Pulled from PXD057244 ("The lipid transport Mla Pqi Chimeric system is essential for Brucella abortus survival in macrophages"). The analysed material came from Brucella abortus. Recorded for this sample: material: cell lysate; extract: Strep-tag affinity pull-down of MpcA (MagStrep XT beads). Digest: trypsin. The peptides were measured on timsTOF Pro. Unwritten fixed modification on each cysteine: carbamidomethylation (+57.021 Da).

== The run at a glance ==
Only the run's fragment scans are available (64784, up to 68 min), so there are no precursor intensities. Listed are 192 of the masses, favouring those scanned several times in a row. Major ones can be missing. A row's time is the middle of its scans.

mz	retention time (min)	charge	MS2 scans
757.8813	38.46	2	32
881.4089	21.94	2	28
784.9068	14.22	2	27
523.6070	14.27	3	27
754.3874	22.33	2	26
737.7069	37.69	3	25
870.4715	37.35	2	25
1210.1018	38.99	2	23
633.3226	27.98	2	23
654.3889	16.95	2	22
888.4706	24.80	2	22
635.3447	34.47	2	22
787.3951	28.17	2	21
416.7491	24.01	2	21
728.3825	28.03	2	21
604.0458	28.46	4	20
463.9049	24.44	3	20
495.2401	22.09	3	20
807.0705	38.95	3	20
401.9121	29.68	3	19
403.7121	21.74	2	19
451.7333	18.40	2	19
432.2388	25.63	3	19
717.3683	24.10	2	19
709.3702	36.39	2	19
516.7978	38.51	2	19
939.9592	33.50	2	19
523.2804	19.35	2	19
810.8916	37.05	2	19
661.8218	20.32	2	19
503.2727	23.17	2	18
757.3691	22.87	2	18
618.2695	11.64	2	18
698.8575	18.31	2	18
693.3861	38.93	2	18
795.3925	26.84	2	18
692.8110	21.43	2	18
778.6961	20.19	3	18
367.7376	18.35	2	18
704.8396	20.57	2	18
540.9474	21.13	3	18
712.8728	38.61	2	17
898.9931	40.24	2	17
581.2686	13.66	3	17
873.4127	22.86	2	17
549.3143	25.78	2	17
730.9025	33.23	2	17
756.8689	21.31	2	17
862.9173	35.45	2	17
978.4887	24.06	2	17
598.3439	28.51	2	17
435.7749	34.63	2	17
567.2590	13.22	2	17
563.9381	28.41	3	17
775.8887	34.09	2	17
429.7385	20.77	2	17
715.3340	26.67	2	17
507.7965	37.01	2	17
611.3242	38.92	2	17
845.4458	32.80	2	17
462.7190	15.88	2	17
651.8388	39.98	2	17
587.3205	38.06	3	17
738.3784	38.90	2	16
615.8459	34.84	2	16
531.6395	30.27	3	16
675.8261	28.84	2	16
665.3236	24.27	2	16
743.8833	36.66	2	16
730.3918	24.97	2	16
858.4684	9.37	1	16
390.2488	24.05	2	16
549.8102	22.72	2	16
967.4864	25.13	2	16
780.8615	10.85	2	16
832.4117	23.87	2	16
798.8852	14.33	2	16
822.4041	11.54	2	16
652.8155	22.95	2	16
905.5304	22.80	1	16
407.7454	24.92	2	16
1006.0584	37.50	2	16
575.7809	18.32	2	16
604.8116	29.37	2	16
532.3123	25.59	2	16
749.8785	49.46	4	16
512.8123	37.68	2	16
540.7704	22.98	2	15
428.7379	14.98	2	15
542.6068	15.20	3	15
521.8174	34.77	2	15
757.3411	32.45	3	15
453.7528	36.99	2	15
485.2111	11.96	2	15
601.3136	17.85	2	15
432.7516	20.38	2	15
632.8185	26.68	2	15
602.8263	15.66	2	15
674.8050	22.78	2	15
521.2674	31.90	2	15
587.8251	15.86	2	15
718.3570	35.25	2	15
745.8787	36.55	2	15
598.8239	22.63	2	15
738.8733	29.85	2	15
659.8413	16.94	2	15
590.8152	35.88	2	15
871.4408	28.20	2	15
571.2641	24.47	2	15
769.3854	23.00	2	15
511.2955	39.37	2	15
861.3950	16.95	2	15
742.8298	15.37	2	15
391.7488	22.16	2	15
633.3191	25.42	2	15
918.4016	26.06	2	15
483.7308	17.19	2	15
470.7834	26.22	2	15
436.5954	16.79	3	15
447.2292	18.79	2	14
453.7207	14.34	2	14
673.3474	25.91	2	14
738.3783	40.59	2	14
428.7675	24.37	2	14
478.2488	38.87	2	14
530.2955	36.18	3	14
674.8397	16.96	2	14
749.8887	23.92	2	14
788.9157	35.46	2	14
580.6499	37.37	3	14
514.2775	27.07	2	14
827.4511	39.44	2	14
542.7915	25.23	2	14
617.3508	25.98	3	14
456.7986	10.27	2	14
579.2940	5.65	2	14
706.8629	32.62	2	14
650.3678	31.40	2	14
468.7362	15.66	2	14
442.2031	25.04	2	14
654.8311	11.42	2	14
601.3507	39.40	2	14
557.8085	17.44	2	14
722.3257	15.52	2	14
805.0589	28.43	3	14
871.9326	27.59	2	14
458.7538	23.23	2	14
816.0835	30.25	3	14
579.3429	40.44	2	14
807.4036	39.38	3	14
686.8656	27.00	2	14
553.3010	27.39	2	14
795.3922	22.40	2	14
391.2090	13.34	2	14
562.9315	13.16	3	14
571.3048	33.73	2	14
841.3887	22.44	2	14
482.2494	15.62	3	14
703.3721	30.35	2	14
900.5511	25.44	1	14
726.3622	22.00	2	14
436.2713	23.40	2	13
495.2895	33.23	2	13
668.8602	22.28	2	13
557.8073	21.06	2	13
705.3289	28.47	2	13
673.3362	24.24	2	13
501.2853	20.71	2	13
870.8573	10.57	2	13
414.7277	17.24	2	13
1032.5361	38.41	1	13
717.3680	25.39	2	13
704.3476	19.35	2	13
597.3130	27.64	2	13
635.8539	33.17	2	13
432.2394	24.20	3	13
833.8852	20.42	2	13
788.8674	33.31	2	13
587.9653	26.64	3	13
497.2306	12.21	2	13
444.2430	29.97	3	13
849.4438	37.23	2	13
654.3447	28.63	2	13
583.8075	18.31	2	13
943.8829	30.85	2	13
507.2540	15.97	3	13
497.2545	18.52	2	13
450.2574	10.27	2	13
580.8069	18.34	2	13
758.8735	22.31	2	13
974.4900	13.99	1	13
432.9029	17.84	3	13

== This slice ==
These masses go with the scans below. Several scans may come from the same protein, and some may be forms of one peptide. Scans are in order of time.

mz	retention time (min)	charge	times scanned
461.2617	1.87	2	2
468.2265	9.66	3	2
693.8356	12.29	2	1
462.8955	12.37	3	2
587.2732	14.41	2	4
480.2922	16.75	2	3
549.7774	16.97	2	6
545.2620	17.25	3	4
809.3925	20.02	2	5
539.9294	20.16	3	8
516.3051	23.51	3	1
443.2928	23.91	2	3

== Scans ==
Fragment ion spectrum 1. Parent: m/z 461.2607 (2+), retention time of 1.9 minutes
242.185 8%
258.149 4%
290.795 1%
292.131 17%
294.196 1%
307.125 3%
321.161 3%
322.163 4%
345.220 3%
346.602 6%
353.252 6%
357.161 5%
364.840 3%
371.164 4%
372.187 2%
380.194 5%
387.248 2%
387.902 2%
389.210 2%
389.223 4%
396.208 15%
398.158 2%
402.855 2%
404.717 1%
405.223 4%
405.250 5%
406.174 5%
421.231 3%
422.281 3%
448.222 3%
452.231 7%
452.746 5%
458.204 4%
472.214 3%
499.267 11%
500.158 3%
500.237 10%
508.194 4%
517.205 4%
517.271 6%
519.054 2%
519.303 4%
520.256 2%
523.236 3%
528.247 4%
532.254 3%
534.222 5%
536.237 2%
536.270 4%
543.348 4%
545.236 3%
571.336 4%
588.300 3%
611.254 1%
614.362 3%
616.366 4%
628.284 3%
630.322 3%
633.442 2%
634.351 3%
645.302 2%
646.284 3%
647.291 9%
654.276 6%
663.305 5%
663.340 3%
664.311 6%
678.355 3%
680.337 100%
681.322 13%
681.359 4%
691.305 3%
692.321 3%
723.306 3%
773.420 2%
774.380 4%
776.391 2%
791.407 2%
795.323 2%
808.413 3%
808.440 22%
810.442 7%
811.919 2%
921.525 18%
Peaks accounted for: 389.21 is y3, 517.27 is y4, 680.34 is y5, 808.44 is y6, 404.72 is y6++, 242.19 is b2, 405.25 is b3, 258.15 is y2-NH3, 372.19 is y3-NH3, 500.24 is y4-NH3, 663.31 is y5-NH3, 791.41 is y6-NH3, 396.21 is y6-NH3++, 630.32 is b5-NH3, 452.75 is precursor-NH3++, 292.13 is int YQ, 371.16 is int QNQ, 406.17 is int YQN
Suggested sequence: LKYQNQK
Confidence: good, 95%
Lower-ranked matches: none in contention

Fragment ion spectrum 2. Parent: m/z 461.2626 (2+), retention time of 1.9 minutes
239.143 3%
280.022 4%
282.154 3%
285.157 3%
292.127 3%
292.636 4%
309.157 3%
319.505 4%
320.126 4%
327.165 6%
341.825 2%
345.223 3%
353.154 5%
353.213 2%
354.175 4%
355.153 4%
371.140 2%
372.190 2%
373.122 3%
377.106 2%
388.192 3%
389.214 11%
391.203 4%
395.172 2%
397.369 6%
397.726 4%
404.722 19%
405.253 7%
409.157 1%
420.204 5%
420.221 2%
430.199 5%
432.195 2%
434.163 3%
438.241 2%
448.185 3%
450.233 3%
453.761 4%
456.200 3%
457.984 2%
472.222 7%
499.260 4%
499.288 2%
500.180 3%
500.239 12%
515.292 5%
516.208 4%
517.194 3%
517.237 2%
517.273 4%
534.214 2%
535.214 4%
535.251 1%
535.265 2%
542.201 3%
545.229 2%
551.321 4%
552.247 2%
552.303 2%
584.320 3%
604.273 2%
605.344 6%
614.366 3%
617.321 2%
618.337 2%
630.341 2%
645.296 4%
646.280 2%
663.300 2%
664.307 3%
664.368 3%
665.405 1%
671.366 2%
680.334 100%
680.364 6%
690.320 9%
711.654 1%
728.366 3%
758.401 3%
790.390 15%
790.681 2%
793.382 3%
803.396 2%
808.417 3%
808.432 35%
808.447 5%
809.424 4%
The same precursor as scan 1 and at about the same time. Recurring here: that scan's b3, y3, y4, y5, y6 and y6++.
Peaks accounted for: 389.21 is y3, 517.27 is y4, 680.33 is y5, 808.43 is y6, 404.72 is y6++, 405.25 is b3, 372.19 is y3-NH3, 499.26 is y4-H2O, 500.24 is y4-NH3, 663.30 is y5-NH3, 515.29 is b4-H2O, 292.13 is int YQ
Suggested sequence: LKYQNQK
Confidence: good, 95%
Lower-ranked matches: none in contention

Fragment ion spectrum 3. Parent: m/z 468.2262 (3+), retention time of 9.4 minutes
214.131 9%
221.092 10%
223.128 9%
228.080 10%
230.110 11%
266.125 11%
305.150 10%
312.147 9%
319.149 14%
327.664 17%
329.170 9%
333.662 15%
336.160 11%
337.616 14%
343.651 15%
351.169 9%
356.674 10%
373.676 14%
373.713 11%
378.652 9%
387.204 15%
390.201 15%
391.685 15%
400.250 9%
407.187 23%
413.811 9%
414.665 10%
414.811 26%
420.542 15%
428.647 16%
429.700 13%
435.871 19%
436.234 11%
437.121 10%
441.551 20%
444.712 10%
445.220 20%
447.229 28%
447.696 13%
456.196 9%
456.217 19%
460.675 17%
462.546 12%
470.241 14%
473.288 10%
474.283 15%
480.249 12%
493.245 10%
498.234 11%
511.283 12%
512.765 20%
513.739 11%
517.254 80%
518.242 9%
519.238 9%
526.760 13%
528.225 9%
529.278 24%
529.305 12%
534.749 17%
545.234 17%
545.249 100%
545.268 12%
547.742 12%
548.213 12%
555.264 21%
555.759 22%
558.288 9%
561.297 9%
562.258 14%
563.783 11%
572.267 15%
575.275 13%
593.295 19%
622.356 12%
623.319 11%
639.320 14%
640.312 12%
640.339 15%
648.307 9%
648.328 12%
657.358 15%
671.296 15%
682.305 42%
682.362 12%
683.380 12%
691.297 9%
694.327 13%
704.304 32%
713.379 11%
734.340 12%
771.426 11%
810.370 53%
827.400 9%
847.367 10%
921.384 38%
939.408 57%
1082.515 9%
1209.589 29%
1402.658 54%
Peaks accounted for: 351.17 is y3, 593.30 is y5, 214.13 is b2, 545.25 is b5, 682.31 is b6, 810.37 is b7, 939.41 is b8, 526.76 is b9++, 555.26 is b10++, 447.23 is y4-NH3, 575.28 is y5-H2O, 657.36 is y6-CH4SO, 456.22 is y8-H2O++, 456.20 is b4-H2O, 528.23 is b5-NH3, 921.38 is b8-H2O, 518.24 is b9-NH3++, 517.25 is a5, 462.55 is precursor-NH3+++, 1402.66 is precursor
Suggested sequence: GREMAHQELGM(ox)K
Confidence: firm, 99%
Lower-ranked matches: none in contention

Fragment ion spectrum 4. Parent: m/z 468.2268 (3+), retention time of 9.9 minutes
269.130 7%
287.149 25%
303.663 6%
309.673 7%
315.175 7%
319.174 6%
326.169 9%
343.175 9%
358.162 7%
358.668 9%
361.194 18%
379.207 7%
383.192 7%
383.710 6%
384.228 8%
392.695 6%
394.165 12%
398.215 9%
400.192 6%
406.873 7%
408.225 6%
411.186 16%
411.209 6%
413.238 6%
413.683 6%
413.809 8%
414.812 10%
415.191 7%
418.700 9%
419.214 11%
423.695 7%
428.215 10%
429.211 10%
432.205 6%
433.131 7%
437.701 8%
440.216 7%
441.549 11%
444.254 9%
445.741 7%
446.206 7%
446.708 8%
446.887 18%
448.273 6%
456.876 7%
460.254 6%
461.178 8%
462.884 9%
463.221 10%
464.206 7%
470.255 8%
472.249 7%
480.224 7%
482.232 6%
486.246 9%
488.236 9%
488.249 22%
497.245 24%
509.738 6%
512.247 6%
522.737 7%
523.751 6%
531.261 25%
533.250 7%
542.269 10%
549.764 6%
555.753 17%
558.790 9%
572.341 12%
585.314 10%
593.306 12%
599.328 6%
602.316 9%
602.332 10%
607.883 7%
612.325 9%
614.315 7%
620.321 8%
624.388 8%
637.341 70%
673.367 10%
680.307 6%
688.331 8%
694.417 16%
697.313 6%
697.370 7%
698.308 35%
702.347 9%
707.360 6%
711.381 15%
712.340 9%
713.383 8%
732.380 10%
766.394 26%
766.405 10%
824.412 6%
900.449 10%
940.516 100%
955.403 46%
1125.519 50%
Peaks accounted for: 343.18 is b3, 698.31 is b6, 413.68 is b7++, 955.40 is b8, 1125.52 is b10, 688.33 is y6-NH3, 824.41 is y7-H2O, 315.18 is a3
Suggested sequence: GREM(ox)AHQELGMK
Confidence: fair, 75%
Lower-ranked matches: anything else (speculative, 25%)

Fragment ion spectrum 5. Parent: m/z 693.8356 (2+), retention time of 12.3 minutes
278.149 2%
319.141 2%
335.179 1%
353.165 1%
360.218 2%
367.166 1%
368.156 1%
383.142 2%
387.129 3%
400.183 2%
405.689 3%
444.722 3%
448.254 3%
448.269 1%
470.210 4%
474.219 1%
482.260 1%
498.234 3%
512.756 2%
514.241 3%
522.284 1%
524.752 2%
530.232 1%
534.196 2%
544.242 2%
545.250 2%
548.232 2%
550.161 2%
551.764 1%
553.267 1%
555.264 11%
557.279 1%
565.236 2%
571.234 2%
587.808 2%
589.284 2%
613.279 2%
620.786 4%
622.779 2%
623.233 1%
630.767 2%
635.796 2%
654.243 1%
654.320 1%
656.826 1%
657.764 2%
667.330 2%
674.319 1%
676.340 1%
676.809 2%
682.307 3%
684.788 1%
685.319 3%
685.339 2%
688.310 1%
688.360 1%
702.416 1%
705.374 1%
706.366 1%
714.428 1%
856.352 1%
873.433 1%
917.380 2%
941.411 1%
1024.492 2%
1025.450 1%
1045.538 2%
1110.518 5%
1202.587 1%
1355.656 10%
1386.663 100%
Relative to scan 3, this peptide measures about 16.00 Da lighter. Shared peaks include that scan's b5, b6 and b10++.
Peaks accounted for: 278.15 is y2, 335.18 is y3, 448.25 is y4, 705.37 is y6, 474.22 is b4, 545.25 is b5, 682.31 is b6, 405.69 is b7++, 470.21 is b8++, 555.26 is b10++, 620.79 is b11++, 514.24 is y9-NH3++, 654.32 is a6, 685.32 is precursor-NH3++, 1386.66 is precursor
Suggested sequence: GREMAHQELGMK
Confidence: firm, 99%
Lower-ranked matches: none in contention

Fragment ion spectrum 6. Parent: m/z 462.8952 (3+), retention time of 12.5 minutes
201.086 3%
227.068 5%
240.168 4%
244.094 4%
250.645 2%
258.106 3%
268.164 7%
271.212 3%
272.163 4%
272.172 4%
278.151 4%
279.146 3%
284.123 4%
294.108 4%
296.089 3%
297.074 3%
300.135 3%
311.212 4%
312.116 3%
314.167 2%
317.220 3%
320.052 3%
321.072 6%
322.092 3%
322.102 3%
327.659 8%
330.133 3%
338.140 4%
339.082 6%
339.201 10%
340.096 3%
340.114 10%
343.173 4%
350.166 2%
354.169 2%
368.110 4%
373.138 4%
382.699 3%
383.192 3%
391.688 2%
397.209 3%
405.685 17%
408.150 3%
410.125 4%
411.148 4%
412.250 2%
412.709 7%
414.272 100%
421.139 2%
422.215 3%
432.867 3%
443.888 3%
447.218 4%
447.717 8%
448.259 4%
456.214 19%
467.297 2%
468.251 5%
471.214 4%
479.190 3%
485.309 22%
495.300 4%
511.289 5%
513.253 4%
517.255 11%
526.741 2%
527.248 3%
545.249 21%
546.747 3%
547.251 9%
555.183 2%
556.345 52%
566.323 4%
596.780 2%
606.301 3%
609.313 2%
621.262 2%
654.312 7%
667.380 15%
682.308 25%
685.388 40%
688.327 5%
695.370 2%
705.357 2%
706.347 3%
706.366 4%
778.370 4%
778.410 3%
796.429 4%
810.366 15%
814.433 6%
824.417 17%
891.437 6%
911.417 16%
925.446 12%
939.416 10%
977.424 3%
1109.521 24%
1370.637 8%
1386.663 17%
The same neutral mass as scan 5, in a different charge state and at about the same time. The peaks in common include scan 5's b5, b6, b7++, y2, y4 and y6.
Peaks accounted for: 278.15 is y2, 448.26 is y4, 705.36 is y6, 443.89 is y11+++, 343.17 is b3, 545.25 is b5, 682.31 is b6, 810.37 is b7, 405.69 is b7++, 939.42 is b8, 526.74 is b9++, 1109.52 is b10, 688.33 is y6-NH3, 824.42 is y7-H2O, 412.71 is y7-H2O++, 527.25 is b5-H2O, 546.75 is b10-NH3++, 517.26 is a5, 654.31 is a6, 911.42 is a8, 1386.66 is precursor
Suggested sequence: GREMAHQELGMK
Confidence: firm, 99%
Lower-ranked matches: none in contention

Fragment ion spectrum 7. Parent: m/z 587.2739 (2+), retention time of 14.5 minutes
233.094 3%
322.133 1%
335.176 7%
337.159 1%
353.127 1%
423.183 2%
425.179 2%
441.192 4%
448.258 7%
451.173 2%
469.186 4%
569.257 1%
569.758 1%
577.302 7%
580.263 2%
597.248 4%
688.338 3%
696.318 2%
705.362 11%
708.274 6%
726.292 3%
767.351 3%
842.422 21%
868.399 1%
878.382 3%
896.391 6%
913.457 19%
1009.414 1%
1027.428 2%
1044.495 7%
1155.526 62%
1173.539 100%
Relative to scan 5, this peptide measures about 213.12 Da lighter. Shared peaks include that scan's y3, y4 and y6. Moved by the same mass: scan 5's b6 to 469.19 (b4 here).
Peaks accounted for: 335.18 is y3, 448.26 is y4, 577.30 is y5, 705.36 is y6, 842.42 is y7, 913.46 is y8, 1044.50 is y9, 469.19 is b4, 597.25 is b5, 726.29 is b6, 896.39 is b8, 1027.43 is b9, 688.34 is y6-NH3, 451.17 is b4-H2O, 708.27 is b6-H2O, 878.38 is b8-H2O, 1009.41 is b9-H2O, 233.09 is a2, 441.19 is a4, 868.40 is a8, 1173.54 is precursor
Suggested sequence: EMAHQELGMK
Confidence: firm, 99%
Lower-ranked matches: none in contention

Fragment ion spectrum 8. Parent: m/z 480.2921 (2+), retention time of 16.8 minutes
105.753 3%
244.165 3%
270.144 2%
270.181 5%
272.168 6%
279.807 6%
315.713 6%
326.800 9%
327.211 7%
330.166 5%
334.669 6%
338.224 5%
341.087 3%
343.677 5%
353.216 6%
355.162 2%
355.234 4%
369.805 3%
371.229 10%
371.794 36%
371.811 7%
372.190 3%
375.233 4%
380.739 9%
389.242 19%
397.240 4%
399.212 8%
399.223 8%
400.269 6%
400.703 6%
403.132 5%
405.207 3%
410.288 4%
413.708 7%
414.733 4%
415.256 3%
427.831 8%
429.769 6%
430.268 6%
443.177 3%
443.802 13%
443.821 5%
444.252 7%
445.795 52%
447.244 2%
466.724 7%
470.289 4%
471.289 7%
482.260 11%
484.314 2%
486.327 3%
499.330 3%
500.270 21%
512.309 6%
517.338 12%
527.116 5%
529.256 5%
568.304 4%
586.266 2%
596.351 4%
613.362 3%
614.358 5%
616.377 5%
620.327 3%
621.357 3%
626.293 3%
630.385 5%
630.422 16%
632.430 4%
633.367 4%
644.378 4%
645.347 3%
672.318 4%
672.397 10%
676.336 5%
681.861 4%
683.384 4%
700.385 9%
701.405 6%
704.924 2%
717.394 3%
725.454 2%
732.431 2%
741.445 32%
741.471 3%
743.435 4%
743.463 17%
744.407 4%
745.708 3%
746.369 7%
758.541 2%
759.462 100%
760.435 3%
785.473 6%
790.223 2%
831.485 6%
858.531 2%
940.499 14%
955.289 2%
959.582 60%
Peaks accounted for: 389.24 is y3, 517.34 is y4, 630.42 is y5, 315.71 is y5++, 759.46 is y6, 858.53 is y7, 429.77 is y7++, 330.17 is b3, 700.39 is b6, 371.23 is y3-H2O, 499.33 is y4-H2O, 741.45 is y6-H2O, 672.40 is a6, 471.29 is precursor-H2O++, 959.58 is precursor, 484.31 is int IKEI, 500.27 is int EIKE, 430.27 is y7++ M+1
Suggested sequence: TVEIKEIK
Confidence: firm, 99%
Lower-ranked matches: none in contention

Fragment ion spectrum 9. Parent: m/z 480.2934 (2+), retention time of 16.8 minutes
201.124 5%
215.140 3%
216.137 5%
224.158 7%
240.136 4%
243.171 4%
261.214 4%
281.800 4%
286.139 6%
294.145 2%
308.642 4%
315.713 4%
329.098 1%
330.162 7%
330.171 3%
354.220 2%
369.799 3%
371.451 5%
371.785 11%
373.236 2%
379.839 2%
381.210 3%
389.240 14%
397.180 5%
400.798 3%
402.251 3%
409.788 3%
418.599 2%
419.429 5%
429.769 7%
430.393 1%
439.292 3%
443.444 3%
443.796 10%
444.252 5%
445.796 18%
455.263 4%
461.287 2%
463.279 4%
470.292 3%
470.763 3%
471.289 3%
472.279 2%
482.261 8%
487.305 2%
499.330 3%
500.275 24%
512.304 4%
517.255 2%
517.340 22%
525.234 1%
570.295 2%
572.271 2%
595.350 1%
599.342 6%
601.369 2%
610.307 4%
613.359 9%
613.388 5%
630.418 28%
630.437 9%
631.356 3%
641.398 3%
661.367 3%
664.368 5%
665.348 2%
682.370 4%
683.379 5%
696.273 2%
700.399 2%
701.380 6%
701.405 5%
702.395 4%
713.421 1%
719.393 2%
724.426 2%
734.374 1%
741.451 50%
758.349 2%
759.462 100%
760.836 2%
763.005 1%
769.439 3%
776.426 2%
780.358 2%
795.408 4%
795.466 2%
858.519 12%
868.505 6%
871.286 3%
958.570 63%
Same precursor as scan 8 and at about the same time. Recurring here: scan 8's b6, y3, y4, y5, y5++, y6, y7 and y7++.
Peaks accounted for: 389.24 is y3, 517.34 is y4, 630.42 is y5, 315.71 is y5++, 759.46 is y6, 858.52 is y7, 429.77 is y7++, 201.12 is b2, 330.16 is b3, 700.40 is b6, 243.17 is y2-NH3, 499.33 is y4-H2O, 613.39 is y5-NH3, 741.45 is y6-H2O, 682.37 is b6-H2O, 795.47 is b7-H2O, 471.29 is precursor-H2O++, 500.28 is int EIKE
Suggested sequence: TVEIKEIK
Confidence: firm, 99%
Lower-ranked matches: none in contention

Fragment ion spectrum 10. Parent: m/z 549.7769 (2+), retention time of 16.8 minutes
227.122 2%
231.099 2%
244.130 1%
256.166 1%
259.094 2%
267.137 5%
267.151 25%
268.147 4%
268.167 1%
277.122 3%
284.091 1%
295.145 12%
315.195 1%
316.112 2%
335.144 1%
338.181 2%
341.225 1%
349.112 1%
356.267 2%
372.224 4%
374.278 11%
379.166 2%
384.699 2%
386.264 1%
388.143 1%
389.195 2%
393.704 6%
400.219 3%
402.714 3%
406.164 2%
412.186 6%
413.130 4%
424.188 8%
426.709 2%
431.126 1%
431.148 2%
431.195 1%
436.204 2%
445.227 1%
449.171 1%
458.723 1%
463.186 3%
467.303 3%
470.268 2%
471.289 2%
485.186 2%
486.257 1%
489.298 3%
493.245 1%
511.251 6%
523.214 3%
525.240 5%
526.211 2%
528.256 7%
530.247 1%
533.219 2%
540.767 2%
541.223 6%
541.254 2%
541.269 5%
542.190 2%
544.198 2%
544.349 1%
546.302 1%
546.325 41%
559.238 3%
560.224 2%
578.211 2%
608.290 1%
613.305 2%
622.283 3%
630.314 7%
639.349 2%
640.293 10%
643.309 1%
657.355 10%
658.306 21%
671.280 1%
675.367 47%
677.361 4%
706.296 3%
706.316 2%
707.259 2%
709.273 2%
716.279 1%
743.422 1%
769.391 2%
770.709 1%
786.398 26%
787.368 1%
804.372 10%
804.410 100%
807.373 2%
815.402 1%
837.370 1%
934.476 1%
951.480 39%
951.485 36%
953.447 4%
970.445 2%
Peaks accounted for: 374.28 is y3, 489.30 is y4, 546.33 is y5, 675.37 is y6, 804.41 is y7, 402.71 is y7++, 951.48 is y8, 295.15 is b2, 424.19 is b3, 356.27 is y3-H2O, 471.29 is y4-H2O, 657.36 is y6-H2O, 786.40 is y7-H2O, 393.70 is y7-H2O++, 707.26 is b6-H2O, 267.15 is a2, 540.77 is precursor-H2O++, 541.27 is precursor-NH3++, 231.10 is int EE-CO, 244.13 is int DK, 259.09 is int EE, 316.11 is int EEG, 400.22 is int GDKV, 406.16 is int FEE, 463.19 is int FEEG
Suggested sequence: FFEEGDKVK
Confidence: firm, 99%
Lower-ranked matches: none in contention

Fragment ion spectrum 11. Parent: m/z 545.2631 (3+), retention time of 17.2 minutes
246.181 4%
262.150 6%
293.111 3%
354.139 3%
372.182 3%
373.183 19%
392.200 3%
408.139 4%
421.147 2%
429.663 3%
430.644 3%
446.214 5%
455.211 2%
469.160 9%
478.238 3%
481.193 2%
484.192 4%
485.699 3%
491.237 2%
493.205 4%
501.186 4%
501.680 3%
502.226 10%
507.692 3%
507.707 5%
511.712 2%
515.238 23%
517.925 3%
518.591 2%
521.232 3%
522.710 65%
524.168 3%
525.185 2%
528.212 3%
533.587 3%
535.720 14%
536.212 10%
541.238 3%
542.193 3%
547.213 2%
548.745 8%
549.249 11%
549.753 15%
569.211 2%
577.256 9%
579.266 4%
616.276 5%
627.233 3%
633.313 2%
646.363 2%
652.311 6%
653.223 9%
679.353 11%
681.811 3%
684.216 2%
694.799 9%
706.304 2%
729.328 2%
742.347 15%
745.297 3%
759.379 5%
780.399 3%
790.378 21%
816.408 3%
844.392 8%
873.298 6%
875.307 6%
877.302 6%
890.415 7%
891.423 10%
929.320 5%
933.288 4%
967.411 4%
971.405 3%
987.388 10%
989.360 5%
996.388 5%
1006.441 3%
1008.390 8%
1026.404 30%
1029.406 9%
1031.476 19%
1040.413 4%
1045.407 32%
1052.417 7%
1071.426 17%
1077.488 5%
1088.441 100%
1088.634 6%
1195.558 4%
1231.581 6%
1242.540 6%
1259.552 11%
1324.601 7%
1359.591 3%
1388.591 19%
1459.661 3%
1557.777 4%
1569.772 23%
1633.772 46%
Peaks accounted for: 246.18 is y2, 790.38 is y6, 891.42 is y7, 446.21 is y7++, 1006.44 is y8, 515.24 is b4, 372.18 is b6++, 844.39 is b7, 491.24 is b8++, 548.75 is b9++, 1259.55 is b10, 1388.59 is b11, 694.80 is b11++, 679.35 is b6-CH4SO, 780.40 is b7-CH4SO, 1242.54 is b10-NH3, 816.41 is a7, 1633.77 is precursor
Suggested sequence: M(ox)RPNIDTHDYEVK
Confidence: firm, 99%
Lower-ranked matches: none in contention

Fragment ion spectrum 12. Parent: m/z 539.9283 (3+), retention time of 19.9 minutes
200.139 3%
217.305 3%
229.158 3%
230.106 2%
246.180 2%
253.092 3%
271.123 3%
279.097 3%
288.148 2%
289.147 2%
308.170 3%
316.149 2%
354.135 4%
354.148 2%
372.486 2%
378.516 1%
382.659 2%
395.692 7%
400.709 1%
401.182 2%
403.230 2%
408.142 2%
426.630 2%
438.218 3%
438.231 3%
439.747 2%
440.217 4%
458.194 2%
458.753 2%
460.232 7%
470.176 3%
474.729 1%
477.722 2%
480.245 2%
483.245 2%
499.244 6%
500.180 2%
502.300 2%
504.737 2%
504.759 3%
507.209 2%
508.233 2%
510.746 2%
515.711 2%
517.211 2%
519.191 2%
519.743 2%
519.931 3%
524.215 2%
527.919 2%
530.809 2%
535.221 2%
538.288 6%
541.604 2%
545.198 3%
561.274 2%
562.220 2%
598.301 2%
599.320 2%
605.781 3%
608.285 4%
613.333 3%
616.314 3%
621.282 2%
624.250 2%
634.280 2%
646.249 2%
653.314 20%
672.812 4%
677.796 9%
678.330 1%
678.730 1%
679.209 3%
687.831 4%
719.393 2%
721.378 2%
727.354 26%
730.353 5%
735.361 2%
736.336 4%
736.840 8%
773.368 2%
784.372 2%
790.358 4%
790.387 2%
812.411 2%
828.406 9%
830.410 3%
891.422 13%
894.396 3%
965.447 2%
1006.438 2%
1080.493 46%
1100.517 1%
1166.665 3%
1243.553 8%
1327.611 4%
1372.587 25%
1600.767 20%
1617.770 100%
Relative to scan 11, the neutral mass is about 16.00 Da lighter. The peaks in common include that scan's y2, y6, y7 and y8. Shifted by that mass: that scan's b4 to 499.24, b7 to 828.41, b10 to 1243.55, b11 to 1372.59.
Peaks accounted for: 246.18 is y2, 538.29 is y4, 653.31 is y5, 790.39 is y6, 395.69 is y6++, 891.42 is y7, 1006.44 is y8, 288.15 is b2, 499.24 is b4, 727.35 is b6, 828.41 is b7, 965.45 is b8, 1080.49 is b9, 1243.55 is b10, 1372.59 is b11, 736.34 is b12++, 229.16 is y2-NH3, 608.29 is y10-H2O++, 735.36 is y12-NH3++, 271.12 is b2-NH3, 474.73 is b8-NH3++, 677.80 is b11-H2O++, 1617.77 is precursor, 408.14 is int DYE, 440.22 is int PNID, 507.21 is int DYEV, 545.20 is int HDYE
Suggested sequence: MRPNIDTHDYEVK
Confidence: firm, 99%
Lower-ranked matches: none in contention

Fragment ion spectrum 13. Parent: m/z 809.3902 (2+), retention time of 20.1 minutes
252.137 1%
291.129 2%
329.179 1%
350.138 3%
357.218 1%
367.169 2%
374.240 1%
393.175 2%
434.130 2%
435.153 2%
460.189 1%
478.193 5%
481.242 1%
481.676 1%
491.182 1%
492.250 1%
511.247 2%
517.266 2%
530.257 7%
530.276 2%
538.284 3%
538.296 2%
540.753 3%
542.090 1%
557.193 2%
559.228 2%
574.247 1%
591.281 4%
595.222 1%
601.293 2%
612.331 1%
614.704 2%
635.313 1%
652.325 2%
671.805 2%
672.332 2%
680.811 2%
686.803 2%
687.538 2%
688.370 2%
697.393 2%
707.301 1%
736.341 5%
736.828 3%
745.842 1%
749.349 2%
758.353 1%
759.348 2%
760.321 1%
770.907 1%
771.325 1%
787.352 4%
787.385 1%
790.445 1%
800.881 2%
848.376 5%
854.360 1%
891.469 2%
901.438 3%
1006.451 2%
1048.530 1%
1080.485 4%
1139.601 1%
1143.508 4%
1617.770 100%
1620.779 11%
Same neutral mass as scan 12, at another charge and at about the same time. The peaks in common include scan 12's b9, b12++, y4 and y8.
Peaks accounted for: 538.28 is y4, 1006.45 is y8, 612.33 is b5, 1080.49 is b9, 540.75 is b9++, 686.80 is b11++, 736.34 is b12++, 357.22 is y3-H2O, 635.31 is y5-H2O, 481.24 is b4-H2O, 800.88 is precursor-NH3++, 1617.77 is precursor
Suggested sequence: MRPNIDTHDYEVK
Confidence: good, 90%
Lower-ranked matches: none in contention

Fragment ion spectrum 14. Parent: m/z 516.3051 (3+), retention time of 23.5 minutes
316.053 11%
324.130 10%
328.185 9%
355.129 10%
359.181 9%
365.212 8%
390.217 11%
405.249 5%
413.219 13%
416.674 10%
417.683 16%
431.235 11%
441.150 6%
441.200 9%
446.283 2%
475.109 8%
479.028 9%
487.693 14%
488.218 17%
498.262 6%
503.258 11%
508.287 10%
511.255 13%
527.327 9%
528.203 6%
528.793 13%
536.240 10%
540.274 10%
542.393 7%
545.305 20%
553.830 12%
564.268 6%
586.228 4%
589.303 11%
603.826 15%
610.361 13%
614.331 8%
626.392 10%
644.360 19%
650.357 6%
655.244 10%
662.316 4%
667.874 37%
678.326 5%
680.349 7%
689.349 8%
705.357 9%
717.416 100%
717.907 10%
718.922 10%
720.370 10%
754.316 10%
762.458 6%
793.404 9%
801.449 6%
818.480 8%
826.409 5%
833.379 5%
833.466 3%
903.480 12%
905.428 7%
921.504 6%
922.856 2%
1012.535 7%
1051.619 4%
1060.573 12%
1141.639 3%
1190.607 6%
Peaks accounted for: 680.35 is y5, 921.50 is y7, 553.83 is y9++, 610.36 is y10++, 667.87 is y11++, 717.42 is y12++, 328.19 is b3, 626.39 is b6, 545.31 is y9-NH3++, 405.25 is int LKY
Suggested sequence: IVDLGKLKYQNQK
Confidence: firm, 99%
Lower-ranked matches: none in contention

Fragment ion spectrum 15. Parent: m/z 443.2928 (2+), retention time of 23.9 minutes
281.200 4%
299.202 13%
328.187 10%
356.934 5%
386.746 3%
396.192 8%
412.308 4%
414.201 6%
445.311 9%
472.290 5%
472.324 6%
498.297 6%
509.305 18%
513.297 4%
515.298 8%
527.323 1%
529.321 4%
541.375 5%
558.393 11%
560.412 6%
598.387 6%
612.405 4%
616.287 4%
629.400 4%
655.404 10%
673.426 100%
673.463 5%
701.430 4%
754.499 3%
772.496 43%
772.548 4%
Peaks accounted for: 445.31 is y4, 558.39 is y5, 673.43 is y6, 772.50 is y7, 386.75 is y7++, 328.19 is b3, 498.30 is b5, 541.38 is y5-NH3, 655.40 is y6-H2O
Suggested sequence: IVDLGKLK
Confidence: firm, 99%
Lower-ranked matches: none in contention

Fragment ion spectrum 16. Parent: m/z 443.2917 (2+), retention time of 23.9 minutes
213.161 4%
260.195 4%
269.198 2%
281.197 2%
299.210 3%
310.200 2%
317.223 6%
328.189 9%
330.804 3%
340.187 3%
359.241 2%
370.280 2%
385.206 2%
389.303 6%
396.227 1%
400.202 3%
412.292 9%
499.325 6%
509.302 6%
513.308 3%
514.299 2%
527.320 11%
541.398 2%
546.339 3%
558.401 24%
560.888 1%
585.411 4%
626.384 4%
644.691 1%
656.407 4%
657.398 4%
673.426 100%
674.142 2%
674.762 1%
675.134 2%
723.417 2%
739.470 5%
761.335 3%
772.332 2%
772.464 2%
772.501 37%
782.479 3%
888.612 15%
Same precursor as scan 15 and at about the same time. The peaks in common include scan 15's b3, y5, y6 and y7.
Peaks accounted for: 260.20 is y2, 558.40 is y5, 673.43 is y6, 772.50 is y7, 213.16 is b2, 328.19 is b3, 626.38 is b6, 739.47 is b7, 370.28 is y3-H2O, 656.41 is y6-NH3, 299.21 is int LGK, 412.29 is int LGKL
Suggested sequence: IVDLGKLK
Confidence: firm, 98%
Lower-ranked matches: none in contention

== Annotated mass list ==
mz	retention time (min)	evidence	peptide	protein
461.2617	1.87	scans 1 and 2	LKYQNQK	infC
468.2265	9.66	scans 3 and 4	GREMAHQELGM(ox)K	infC
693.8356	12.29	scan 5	GREMAHQELGMK	infC
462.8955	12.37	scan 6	GREMAHQELGMK	infC
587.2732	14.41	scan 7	EMAHQELGMK	infC
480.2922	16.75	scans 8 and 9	TVEIKEIK	infC
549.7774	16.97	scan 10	FFEEGDKVK	infC
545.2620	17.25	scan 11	M(ox)RPNIDTHDYEVK	infC
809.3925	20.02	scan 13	MRPNIDTHDYEVK	infC
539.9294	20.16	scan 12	MRPNIDTHDYEVK	infC
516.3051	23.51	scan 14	IVDLGKLKYQNQK	infC
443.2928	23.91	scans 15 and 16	IVDLGKLK	infC

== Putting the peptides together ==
- Scans 1, 2, 3, 5, 6, 7, 8, 9, 10, 11, 12, 13, 14, 15 and 16: 8 peptides of Translation initiation factor IF-3 (infC, P0A3L0). These scans cover residues 69-81, 92-112, 119-127 and 134-145 of its 178 residues. Scan 4 may belong here too.